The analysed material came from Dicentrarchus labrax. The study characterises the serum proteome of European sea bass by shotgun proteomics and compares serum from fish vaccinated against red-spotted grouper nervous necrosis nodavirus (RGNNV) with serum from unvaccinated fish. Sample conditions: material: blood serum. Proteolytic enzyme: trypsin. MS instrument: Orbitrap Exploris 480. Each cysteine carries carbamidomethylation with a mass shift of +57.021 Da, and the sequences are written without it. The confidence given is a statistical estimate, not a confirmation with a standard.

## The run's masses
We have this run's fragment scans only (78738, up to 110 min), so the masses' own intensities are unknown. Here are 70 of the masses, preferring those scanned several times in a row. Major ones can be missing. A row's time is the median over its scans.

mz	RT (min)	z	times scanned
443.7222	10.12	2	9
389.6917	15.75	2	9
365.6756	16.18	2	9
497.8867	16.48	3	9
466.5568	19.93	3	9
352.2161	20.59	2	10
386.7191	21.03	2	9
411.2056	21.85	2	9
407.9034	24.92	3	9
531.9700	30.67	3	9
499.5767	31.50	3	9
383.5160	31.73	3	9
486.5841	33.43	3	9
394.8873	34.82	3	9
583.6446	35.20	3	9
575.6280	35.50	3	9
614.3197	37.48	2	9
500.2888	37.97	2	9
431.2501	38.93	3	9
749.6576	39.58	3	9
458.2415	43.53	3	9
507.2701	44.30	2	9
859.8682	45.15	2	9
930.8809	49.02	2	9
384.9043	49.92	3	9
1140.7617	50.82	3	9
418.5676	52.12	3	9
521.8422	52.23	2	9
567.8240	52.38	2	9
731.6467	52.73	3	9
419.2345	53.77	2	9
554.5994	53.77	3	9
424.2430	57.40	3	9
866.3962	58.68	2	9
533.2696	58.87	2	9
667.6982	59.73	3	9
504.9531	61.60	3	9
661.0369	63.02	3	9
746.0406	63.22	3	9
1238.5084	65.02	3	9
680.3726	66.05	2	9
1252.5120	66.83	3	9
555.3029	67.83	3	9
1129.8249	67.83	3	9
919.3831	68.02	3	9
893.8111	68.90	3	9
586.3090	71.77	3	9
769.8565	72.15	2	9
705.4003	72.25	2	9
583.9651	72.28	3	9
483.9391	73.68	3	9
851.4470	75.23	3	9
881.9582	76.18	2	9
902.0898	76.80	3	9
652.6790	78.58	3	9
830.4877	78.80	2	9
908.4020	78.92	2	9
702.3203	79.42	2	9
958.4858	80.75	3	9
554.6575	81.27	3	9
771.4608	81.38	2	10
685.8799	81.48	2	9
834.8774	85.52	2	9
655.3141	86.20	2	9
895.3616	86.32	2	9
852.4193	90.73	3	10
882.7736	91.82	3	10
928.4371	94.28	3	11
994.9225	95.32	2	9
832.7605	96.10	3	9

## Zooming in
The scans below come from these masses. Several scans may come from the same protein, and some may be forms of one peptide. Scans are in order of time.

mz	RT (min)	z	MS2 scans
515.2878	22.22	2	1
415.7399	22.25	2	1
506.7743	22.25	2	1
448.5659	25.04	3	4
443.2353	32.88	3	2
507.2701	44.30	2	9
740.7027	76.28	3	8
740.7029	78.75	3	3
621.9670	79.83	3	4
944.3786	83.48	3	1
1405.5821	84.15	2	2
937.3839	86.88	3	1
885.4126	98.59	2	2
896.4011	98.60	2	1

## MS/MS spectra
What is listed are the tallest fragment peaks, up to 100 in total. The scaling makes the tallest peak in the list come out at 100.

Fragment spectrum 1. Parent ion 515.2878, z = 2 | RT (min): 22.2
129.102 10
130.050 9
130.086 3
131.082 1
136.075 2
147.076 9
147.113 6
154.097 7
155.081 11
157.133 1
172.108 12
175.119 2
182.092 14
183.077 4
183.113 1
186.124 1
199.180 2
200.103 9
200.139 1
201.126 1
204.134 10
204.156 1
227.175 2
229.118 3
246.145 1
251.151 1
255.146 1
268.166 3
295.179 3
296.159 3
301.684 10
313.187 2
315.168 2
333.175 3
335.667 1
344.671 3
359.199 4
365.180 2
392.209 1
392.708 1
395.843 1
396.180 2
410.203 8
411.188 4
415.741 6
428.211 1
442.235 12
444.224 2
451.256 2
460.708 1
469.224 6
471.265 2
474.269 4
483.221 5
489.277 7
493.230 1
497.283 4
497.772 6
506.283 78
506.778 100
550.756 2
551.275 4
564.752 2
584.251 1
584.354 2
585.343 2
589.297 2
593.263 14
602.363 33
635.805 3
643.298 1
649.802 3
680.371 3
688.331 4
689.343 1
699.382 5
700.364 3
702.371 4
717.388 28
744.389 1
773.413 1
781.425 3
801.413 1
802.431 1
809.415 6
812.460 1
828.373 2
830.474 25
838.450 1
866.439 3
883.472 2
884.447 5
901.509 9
Peptide call: QALDLREGK
ID confidence: 99%
Peak identities: y_1-H2O (129.102), y_1-NH3 (130.086), y_1 (147.113), a_2 (172.108), b_2-H2O (182.092), b_2-NH3 (183.077), y_2-H2O (186.124), b_2 (200.103), y_2 (204.134), int(LD) (229.118), b_3-H2O (295.179), b_3-NH3 (296.159), y_5++ (301.684), b_3 (313.187), y_3-H2O (315.168), y_3 (333.175), y_6++ (359.199), b_4-H2O (410.203), b_4-NH3 (411.188), y_7++ (415.741), b_4 (428.211), b_8++ (442.235), y_8++ (451.256), y_4-H2O (471.265), y_4 (489.277), precursor-H2O++ (506.283), precursor-NH3++ (506.778), y_5-H2O (584.354), y_5 (602.363), b_6-NH3 (680.371), y_6-H2O (699.382), y_6-NH3 (700.364), y_6 (717.388), b_7-NH3 (809.415), y_7-H2O (812.460), y_7 (830.474), b_8-NH3 (866.439), b_8 (883.472), y_8 (901.509)

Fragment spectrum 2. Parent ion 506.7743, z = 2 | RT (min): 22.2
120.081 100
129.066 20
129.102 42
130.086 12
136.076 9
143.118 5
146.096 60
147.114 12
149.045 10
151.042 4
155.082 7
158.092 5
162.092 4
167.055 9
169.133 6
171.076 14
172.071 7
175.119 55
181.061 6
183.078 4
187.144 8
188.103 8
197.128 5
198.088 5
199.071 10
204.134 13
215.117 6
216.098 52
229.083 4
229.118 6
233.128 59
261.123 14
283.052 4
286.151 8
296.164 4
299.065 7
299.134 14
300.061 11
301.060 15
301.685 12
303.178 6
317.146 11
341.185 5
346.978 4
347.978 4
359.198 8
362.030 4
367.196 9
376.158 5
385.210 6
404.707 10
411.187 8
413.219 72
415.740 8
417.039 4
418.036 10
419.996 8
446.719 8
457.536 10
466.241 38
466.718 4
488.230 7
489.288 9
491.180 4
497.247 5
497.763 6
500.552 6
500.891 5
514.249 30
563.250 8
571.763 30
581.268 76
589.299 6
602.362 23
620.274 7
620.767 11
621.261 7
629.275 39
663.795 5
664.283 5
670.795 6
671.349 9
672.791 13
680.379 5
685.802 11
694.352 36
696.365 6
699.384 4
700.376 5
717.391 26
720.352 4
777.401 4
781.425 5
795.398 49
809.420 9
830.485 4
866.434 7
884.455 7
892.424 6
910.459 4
Relative to scan 1, the neutral mass is about 17.03 Da lighter. Recurring here: that scan's y_1, y_2, y_5, y_5++, y_6, y_6++, y_7 and y_7++. Moved by the same mass: that scan's b_2 to 183.078, b_3 to 296.164, b_4 to 411.187, b_8 to 866.434.
Peptide call: (-17.03)-QALDLREGK
ID confidence: 90%
Peak identities: y_1-H2O (129.102), y_1-NH3 (130.086), y_1 (147.114), a_2 (155.082), b_2 (183.078), y_2 (204.134), b_3 (296.164), y_5++ (301.685), y_6++ (359.198), b_4 (411.187), y_7++ (415.740), precursor-H2O++ (497.763), y_5 (602.362), b_6 (680.379), y_6-H2O (699.384), y_6-NH3 (700.376), y_6 (717.391), a_7 (781.425), b_7 (809.420), y_7 (830.485), b_8 (866.434)

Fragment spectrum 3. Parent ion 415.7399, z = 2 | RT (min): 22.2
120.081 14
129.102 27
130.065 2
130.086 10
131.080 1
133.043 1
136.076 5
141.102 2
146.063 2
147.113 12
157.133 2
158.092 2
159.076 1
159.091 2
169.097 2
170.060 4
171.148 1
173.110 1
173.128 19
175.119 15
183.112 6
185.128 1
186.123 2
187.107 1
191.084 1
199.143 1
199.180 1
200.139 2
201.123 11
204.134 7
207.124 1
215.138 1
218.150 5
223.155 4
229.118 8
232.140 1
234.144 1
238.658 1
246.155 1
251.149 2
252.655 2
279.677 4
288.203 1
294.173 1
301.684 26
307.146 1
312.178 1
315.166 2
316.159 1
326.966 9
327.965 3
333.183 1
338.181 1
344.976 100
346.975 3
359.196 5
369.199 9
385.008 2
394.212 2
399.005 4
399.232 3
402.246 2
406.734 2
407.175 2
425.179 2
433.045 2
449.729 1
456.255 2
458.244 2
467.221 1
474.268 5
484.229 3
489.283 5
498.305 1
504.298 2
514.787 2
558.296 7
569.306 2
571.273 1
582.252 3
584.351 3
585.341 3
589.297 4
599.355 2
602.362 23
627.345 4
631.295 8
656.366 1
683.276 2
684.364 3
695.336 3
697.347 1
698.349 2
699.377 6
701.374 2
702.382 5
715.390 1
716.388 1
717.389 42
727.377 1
Compared with scan 1, this peptide measures about 199.10 Da lighter. Recurring here: that scan's y_1, y_2, y_4, y_5, y_5++, y_6 and y_6++. Moved by the same mass: that scan's b_4 to 229.118 (b_2 here), b_8 to 684.364 (b_6 here).
Peptide call: LDLREGK
ID confidence: 99%
Peak identities: y_1-H2O (129.102), y_1-NH3 (130.086), y_1 (147.113), y_2-H2O (186.123), y_2-NH3 (187.107), a_2 (201.123), y_2 (204.134), b_2 (229.118), y_5++ (301.684), y_3-H2O (315.166), y_6++ (359.196), int(LRE) (399.232), precursor-H2O++ (406.734), int(LREG) (456.255), y_4 (489.283), b_4 (498.305), y_5-H2O (584.351), y_5-NH3 (585.341), a_5 (599.355), y_5 (602.362), b_5 (627.345), b_6 (684.364), y_6-H2O (699.377), y_6 (717.389)

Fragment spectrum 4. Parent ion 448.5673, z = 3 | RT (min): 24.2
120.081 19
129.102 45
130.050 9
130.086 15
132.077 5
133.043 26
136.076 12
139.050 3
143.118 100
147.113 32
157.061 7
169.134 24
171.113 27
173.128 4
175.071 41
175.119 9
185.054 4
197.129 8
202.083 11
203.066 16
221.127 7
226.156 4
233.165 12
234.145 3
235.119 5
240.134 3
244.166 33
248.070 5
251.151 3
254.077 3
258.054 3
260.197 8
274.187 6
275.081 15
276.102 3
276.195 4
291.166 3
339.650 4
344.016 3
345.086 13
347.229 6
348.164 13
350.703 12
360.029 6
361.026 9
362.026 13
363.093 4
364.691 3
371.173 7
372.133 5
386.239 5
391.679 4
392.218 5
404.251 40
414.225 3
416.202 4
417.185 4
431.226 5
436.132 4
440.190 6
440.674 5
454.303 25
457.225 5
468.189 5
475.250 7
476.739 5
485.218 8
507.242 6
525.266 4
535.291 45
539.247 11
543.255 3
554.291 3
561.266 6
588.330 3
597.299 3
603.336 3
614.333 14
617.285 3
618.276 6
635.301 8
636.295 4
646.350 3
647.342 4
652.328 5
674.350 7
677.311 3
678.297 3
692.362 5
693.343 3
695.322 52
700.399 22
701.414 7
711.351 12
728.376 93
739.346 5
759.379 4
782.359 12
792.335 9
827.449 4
Peptide call: EGKTYLIM(+15.99)GTSK
ID confidence: 90%
Peak identities: y_1-H2O (129.102), y_1-NH3 (130.086), Imm-Y (136.076), y_1 (147.113), y_2 (234.145), y_4 (392.218), y_5-CH4SO (475.250), b_8++ (476.739), y_5 (539.247), b_5-H2O (561.266), y_6-NH3 (635.301), y_6 (652.328), b_6-H2O (674.350), b_6 (692.362)
Probably mixed in: DSCMGSLK [z=2] - b_2 (203.066), y_2 (260.197), y_3 (347.229), y_4 (404.251), y_5 (535.291), y_6 (695.322)

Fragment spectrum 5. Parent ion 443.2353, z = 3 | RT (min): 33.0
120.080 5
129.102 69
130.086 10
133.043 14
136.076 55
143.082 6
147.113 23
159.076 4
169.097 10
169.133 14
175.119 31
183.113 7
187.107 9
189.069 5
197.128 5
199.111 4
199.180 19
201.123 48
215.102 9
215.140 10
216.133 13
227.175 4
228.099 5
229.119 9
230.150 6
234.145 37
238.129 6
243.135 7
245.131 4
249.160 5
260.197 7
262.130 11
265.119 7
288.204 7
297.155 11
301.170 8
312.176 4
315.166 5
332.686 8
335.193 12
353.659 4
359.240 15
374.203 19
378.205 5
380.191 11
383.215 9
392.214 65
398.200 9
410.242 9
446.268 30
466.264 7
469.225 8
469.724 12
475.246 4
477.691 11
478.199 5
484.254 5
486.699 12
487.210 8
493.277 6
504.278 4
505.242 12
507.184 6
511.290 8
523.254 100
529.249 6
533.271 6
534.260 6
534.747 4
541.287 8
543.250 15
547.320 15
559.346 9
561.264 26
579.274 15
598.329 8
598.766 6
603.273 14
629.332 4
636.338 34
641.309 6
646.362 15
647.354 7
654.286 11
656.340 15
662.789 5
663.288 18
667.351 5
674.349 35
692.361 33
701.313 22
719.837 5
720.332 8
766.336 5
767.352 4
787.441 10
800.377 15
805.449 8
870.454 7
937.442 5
Compared with scan 4, this peptide measures about 16.00 Da lighter. Shared peaks include scan 4's b_6, y_1, y_2 and y_4. Shifted by that mass: that scan's y_5 to 523.254, y_6 to 636.338.
Peptide call: EGKTYLIMGTSK
ID confidence: 99%
Peak identities: y_1-H2O (129.102), y_1-NH3 (130.086), Imm-Y (136.076), y_1 (147.113), a_2 (159.076), int(MG) (189.069), int(LI-CO) (199.180), y_2-H2O (216.133), int(LI) (227.175), int(KT) (230.150), y_2 (234.145), int(IM) (245.131), y_5++ (262.130), int(TY) (265.119), b_3-H2O (297.155), b_3 (315.166), y_3 (335.193), y_4-H2O (374.203), int(TYL) (378.205), y_4 (392.214), b_4-H2O (398.200), y_5-H2O (505.242), y_5 (523.254), b_5-H2O (561.264), b_5 (579.274), y_6 (636.338), b_6-H2O (674.349), b_6 (692.361), b_7-H2O (787.441), b_7 (805.449)

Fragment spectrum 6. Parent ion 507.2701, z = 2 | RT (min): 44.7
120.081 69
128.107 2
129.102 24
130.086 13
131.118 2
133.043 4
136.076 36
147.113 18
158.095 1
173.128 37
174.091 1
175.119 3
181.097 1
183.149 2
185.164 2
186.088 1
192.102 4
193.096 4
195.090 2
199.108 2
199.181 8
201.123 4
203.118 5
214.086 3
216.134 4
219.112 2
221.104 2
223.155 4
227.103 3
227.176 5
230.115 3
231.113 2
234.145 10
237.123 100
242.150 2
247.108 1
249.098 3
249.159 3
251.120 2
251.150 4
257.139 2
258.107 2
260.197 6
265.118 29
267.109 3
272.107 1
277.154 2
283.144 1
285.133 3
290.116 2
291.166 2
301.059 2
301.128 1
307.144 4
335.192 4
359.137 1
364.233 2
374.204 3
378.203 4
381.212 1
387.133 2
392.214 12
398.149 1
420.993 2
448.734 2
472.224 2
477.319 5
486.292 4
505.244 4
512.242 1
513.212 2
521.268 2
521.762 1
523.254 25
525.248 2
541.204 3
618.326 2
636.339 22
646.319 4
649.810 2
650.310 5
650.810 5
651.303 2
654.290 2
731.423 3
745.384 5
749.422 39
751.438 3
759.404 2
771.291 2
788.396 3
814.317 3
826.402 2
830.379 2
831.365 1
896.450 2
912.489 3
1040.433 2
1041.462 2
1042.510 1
Compared with scan 5, the neutral mass is about 314.16 Da lighter. The peaks in common include scan 5's y_1, y_2, y_3, y_4, y_5 and y_6. Shifted by that mass: scan 5's b_5 to 265.118 (b_2 here), b_6 to 378.203 (b_3 here).
Peptide call: TYLIMGTSK
ID confidence: 99%
Peak identities: y_1-H2O (129.102), y_1-NH3 (130.086), Imm-Y (136.076), y_1 (147.113), int(LI-CO) (199.181), y_2-H2O (216.134), int(LI) (227.176), y_2 (234.145), a_2 (237.123), b_2-H2O (247.108), int(YL-CO) (249.159), b_2 (265.118), int(MGT-H2O) (272.107), int(YL) (277.154), int(MGT) (290.116), y_3 (335.192), y_4-H2O (374.204), b_3 (378.203), y_4 (392.214), y_5-H2O (505.244), y_5 (523.254), y_6-H2O (618.326), y_6 (636.339), y_7 (749.422), y_8 (912.489)

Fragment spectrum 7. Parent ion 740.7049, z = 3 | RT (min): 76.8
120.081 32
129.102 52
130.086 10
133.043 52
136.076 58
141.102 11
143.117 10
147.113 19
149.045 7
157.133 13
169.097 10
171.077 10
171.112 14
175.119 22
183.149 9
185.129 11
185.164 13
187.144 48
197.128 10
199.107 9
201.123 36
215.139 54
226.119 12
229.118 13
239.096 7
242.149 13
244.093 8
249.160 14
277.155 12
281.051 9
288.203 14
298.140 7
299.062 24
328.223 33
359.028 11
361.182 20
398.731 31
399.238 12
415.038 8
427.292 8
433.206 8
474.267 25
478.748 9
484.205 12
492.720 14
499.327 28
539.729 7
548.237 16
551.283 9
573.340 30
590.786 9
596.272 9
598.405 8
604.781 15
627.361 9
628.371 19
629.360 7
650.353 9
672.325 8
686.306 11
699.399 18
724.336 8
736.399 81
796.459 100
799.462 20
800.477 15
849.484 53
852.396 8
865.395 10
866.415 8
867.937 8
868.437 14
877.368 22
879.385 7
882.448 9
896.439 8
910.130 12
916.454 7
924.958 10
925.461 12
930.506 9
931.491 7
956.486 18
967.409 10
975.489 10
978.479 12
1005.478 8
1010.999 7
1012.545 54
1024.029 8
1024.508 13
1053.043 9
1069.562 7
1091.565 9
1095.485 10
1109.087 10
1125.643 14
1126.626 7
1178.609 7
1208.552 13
Peptide call: DIKHDDQDQLYLYVLGER
ID confidence: 99%
Peak identities: Imm-Y (136.076), y_1 (175.119), a_2 (201.123), b_2 (229.118), y_3 (361.182), y_4 (474.267), b_8++ (484.205), b_9-NH3++ (539.729), b_9++ (548.237), y_5 (573.340), b_10-NH3++ (596.272), b_10++ (604.781), b_11++ (686.306), b_6 (724.336), y_6 (736.399), y_7 (849.484), b_7 (852.396), b_14-NH3++ (865.395), b_8 (967.409), y_8 (1012.545), y_17++ (1053.043), b_9 (1095.485), y_9 (1125.643), b_10 (1208.552)

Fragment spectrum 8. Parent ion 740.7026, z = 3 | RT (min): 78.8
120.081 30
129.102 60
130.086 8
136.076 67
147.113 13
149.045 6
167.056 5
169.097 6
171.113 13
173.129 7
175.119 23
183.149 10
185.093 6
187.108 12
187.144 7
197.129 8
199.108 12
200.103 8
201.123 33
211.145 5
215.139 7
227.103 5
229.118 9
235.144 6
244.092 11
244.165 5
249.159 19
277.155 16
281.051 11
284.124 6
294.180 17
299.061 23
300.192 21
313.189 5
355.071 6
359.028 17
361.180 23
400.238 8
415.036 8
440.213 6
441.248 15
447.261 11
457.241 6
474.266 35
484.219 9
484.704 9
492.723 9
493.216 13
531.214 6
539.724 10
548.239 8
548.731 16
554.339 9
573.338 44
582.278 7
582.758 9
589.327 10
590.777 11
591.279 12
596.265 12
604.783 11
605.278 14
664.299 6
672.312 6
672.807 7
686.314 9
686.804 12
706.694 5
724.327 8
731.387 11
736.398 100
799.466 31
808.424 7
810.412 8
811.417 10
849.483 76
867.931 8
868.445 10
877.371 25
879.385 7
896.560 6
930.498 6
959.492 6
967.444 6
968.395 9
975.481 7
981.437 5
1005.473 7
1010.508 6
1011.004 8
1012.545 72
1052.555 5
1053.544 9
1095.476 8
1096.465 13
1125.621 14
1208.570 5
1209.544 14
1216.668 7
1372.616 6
Same precursor as scan 7, but 2 min later. Recurring here: scan 7's y_1, y_3, y_4, y_5, y_6, y_7, y_8 and y_9.
Peptide call: DIKHDDQDQLYLYVLGER
ID confidence: 99%
Peak identities: Imm-Y (136.076), int(LG) (171.113), y_1 (175.119), a_2 (201.123), b_2 (229.118), int(DQ) (244.092), int(LY-CO) (249.159), int(LY) (277.155), y_3 (361.180), y_4-NH3 (457.241), y_4 (474.266), b_9-NH3++ (539.724), b_9++ (548.239), y_5 (573.338), b_10-NH3++ (596.265), b_10++ (604.783), b_11++ (686.314), b_6 (724.327), y_6 (736.398), y_7 (849.483), y_8 (1012.545), b_9 (1095.476), y_9 (1125.621)

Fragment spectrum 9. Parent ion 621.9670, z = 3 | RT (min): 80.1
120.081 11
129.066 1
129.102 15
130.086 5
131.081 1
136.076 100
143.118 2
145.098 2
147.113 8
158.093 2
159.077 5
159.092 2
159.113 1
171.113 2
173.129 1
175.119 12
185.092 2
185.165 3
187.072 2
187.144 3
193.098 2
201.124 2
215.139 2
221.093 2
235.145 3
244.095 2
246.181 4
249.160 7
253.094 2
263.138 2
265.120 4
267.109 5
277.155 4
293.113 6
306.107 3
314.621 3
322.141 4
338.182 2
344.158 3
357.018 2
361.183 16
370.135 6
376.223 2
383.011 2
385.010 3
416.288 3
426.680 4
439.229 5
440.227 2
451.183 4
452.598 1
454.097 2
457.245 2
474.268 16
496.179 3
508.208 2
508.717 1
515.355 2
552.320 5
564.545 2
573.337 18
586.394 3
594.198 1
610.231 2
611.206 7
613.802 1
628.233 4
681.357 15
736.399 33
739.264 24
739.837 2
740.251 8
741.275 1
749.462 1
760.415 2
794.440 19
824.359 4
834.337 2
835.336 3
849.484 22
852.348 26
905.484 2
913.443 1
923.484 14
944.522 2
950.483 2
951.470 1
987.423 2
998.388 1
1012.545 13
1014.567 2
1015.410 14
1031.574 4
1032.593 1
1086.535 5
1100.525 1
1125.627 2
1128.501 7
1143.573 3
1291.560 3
Relative to scan 8, the neutral mass is about 356.21 Da lighter. Recurring here: scan 8's y_1, y_3, y_4, y_5, y_6, y_7, y_8 and y_9. Shifted by that mass, divided by the ion's charge: that scan's b_9 to 739.264 (b_6 here), b_9++ to 370.135 (b_6++ here), b_10++ to 426.680 (b_7++ here), b_11++ to 508.208 (b_8++ here).
Peptide call: HDDQDQLYLYVLGER
ID confidence: 99%
Peak identities: Imm-Y (136.076), int(LG-CO) (143.118), y_1-NH3 (158.093), int(GE-CO) (159.077), int(LG) (171.113), y_1 (175.119), int(GE) (187.072), int(YV-CO) (235.145), int(DQ) (244.095), int(LY-CO) (249.160), b_2 (253.094), int(YV) (263.138), int(LY) (277.155), b_5++ (306.107), y_3-NH3 (344.158), y_3 (361.183), b_6++ (370.135), int(LYV) (376.223), b_7++ (426.680), y_4-NH3 (457.245), y_4 (474.268), b_4 (496.179), b_8++ (508.208), y_5 (573.337), b_5 (611.206), y_6 (736.399), b_6 (739.264), a_7 (824.359), b_7-H2O (834.337), y_7 (849.484), b_7 (852.348), a_8 (987.423), b_8-NH3 (998.388), y_8 (1012.545), b_8 (1015.410), y_9 (1125.627), b_9 (1128.501), b_10 (1291.560)

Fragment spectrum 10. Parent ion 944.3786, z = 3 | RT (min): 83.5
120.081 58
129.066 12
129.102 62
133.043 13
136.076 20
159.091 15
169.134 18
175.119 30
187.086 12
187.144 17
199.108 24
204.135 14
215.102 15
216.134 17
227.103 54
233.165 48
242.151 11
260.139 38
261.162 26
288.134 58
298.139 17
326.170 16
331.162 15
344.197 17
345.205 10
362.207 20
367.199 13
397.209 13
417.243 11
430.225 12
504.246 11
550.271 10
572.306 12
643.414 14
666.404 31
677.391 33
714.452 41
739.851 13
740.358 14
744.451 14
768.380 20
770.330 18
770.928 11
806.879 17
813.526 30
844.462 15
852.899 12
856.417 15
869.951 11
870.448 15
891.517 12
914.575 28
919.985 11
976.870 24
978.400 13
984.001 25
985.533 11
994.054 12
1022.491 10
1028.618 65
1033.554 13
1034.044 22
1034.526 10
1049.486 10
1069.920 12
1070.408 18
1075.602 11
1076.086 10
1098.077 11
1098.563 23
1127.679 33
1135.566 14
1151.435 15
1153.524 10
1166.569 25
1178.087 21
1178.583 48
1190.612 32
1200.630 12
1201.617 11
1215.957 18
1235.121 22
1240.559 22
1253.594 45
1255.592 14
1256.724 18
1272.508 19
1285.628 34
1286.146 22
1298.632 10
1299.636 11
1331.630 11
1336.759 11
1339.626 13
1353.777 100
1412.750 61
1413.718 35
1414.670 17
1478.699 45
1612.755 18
Peptide call: unknown

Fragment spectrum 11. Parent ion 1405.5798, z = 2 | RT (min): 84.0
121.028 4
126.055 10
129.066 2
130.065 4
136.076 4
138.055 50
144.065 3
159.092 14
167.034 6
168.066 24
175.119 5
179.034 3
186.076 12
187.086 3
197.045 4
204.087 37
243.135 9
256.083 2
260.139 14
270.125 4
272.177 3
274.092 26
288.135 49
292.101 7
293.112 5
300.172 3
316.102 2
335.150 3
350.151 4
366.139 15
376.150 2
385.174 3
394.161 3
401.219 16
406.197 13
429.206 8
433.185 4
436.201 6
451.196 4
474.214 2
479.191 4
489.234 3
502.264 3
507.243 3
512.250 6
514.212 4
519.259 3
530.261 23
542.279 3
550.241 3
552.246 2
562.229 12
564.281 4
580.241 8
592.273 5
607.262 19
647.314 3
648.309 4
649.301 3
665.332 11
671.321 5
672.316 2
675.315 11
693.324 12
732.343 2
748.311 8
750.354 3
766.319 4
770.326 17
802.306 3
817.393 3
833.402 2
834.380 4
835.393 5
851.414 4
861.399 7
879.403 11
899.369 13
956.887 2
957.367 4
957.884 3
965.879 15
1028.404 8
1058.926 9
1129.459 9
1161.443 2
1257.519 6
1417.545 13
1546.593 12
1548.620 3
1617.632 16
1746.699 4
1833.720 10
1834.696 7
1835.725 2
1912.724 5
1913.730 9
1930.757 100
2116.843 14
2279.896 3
Peptide call: TWIEYWPSEAECQTEEYGNTCR picked at isotope +1
ID confidence: 99%
Peak identities: Imm-Y (136.076), Imm-W (159.092), y_1 (175.119), int(IE) (243.135), a_2 (260.139), b_2-H2O (270.125), int(WI-CO) (272.177), b_2 (288.135), int(EY) (293.112), int(WI) (300.172), y_2 (335.150), int(YW) (350.151), int(PSEA) (385.174), b_3 (401.219), int(IEY) (406.197), y_3 (436.201), int(EYW) (479.191), a_4 (502.264), b_4-H2O (512.250), int(PSEAE) (514.212), b_4 (530.261), y_4 (550.241), y_5 (607.262), a_5 (665.332), b_5-H2O (675.315), b_5 (693.324), y_6 (770.326), a_6 (851.414), b_6-H2O (861.399), b_6 (879.403), y_7 (899.369), y_16-NH3++ (957.367), y_16++ (965.879), y_8 (1028.404), y_17++ (1058.926), y_9 (1129.459), y_10 (1257.519), y_11 (1417.545), y_12 (1546.593), y_13 (1617.632), y_15 (1833.720), y_16-NH3 (1913.730), y_16 (1930.757), y_17 (2116.843), y_18 (2279.896)

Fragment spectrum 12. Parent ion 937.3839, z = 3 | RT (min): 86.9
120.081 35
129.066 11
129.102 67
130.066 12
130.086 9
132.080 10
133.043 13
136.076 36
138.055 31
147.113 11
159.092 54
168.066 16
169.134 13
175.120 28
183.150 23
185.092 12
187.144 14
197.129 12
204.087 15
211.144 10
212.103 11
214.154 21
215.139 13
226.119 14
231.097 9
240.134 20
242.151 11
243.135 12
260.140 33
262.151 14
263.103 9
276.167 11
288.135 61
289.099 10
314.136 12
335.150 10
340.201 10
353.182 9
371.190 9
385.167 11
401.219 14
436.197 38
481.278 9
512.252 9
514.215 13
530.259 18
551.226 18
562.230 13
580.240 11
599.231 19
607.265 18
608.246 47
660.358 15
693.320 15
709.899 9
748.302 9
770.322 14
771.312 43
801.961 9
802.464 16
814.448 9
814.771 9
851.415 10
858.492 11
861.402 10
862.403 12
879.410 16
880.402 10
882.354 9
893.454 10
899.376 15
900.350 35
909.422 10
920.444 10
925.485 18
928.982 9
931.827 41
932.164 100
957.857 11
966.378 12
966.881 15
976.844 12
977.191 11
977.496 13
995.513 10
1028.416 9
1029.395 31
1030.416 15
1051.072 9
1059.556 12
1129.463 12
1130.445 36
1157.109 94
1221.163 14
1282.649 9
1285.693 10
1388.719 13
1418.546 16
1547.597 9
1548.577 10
Peptide call: TWIEYWPSEAECQTEEYGN(+0.98)TCR
ID confidence: 99%
Peak identities: Imm-C(cam) (133.043), Imm-Y (136.076), Imm-W (159.092), y_1 (175.120), a_2 (260.140), b_2 (288.135), int(PSE) (314.136), y_2 (335.150), b_3 (401.219), y_3 (436.197), b_4-H2O (512.252), int(PSEAE) (514.215), b_4 (530.259), y_4 (551.226), y_5 (608.246), b_5 (693.320), y_6 (771.312), a_6 (851.415), b_6-H2O (861.402), b_6 (879.410), y_7-H2O (882.354), y_7 (900.350), y_16-NH3++ (957.857), y_16++ (966.378), y_16++ M+1 (966.881), y_8 (1029.395), y_9 (1130.445), y_11 (1418.546), y_12 (1547.597)

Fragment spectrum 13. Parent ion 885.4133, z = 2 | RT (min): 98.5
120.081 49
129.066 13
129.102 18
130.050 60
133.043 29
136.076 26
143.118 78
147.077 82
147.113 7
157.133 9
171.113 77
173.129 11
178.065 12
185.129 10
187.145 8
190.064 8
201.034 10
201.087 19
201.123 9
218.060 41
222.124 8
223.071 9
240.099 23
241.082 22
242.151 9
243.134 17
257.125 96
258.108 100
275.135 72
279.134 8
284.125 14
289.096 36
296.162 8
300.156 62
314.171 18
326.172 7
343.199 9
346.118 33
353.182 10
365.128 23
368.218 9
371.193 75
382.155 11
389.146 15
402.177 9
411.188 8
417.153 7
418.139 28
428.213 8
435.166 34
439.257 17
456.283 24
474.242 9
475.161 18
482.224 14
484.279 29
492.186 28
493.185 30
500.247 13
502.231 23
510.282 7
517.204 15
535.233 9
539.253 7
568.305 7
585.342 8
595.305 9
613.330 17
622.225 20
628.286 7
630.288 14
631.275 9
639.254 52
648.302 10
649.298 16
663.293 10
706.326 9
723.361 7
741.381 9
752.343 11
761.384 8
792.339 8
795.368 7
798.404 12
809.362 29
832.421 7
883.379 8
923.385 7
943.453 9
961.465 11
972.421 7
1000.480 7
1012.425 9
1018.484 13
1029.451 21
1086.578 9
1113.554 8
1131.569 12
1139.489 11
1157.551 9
Peptide call: GLEALEQGYGLFGCQQ
ID confidence: 99%
Peak identities: Imm-F (120.081), y_1-H2O (129.066), y_1-NH3 (130.050), Imm-C(cam) (133.043), Imm-Y (136.076), a_2 (143.118), y_1 (147.077), int(AL-CO) (157.133), b_2 (171.113), int(AL) (185.129), int(GC-CO) (190.064), int(EA) (201.087), int(GC) (218.060), int(LE) (243.134), y_2-H2O (257.125), y_2-NH3 (258.108), y_2 (275.135), int(CQ) (289.096), int(LEA-H2O) (296.162), b_3 (300.156), int(LEA) (314.171), a_4 (343.199), int(GCQ) (346.118), b_4-H2O (353.182), int(FGC) (365.128), b_4 (371.193), y_3-H2O (417.153), y_3-NH3 (418.139), int(LEQG) (428.213), y_3 (435.166), a_5 (456.283), y_4-NH3 (475.161), b_5 (484.279), y_4 (492.186), int(FGCQ) (493.185), b_6-H2O (595.305), y_5-NH3 (622.225), y_5 (639.254), b_7-H2O (723.361), b_7 (741.381), y_6 (752.343), y_7-NH3 (792.339), b_8 (798.404), y_7 (809.362), b_9-H2O (943.453), b_9 (961.465), y_8 (972.421), b_10-H2O (1000.480), y_9-NH3 (1012.425), b_10 (1018.484), y_9 (1029.451), b_11-H2O (1113.554), b_11 (1131.569)

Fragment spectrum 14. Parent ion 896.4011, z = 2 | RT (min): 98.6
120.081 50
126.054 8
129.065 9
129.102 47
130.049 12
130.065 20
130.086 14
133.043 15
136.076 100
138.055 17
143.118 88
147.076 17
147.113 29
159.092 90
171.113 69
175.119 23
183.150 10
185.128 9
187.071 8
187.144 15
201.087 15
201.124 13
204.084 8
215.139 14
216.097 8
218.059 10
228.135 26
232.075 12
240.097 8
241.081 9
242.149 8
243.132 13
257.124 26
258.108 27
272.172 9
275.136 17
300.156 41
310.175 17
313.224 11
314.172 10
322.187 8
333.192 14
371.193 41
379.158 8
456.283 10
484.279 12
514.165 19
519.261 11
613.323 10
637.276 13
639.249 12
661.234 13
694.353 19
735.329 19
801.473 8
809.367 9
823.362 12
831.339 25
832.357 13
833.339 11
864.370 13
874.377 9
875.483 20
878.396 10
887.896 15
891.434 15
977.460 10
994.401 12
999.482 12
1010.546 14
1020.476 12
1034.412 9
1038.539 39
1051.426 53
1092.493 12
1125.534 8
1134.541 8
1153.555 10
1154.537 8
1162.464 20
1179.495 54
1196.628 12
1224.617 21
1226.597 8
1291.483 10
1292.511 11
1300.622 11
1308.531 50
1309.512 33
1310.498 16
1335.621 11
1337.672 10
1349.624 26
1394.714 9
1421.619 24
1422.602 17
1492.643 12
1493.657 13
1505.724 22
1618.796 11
Peptide call: unassigned

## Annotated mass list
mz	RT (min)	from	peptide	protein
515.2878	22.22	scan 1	QALDLREGK	Complement C3 (A0A8C4HN87)
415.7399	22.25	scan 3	LDLREGK	Complement C3 (A0A8C4HN87)
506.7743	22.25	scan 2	(-17.03)-QALDLREGK	Complement C3 (A0A8C4HN87)
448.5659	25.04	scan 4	EGKTYLIM(+15.99)GTSK	Complement C3 (A0A8C4HN87)
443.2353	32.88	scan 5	EGKTYLIMGTSK	Complement C3 (A0A8C4HN87)
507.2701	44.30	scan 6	TYLIMGTSK	Complement C3 (A0A8C4HN87)
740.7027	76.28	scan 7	DIKHDDQDQLYLYVLGER	Complement C3 (A0A8C4HN87)
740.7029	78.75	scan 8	DIKHDDQDQLYLYVLGER	Complement C3 (A0A8C4HN87)
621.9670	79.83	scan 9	HDDQDQLYLYVLGER	Complement C3 (A0A8C4HN87)
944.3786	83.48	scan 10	not assigned	-
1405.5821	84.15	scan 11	TWIEYWPSEAECQTEEYGNTCR picked at isotope +1	Complement C3 (A0A8C4HN87)
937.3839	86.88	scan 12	TWIEYWPSEAECQTEEYGN(+0.98)TCR	Complement C3 (A0A8C4HN87)
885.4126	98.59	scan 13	GLEALEQGYGLFGCQQ	Complement C3 (A0A8C4HN87)
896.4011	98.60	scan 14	not assigned	-

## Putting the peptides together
- Scans 1, 2, 3, 4, 5, 6, 7, 8, 9, 11, 12 and 13: 8 peptides of Complement C3 (LOC127354389, A0A8C4HN87). These scans cover residues 1568-1641 of its 1641 residues.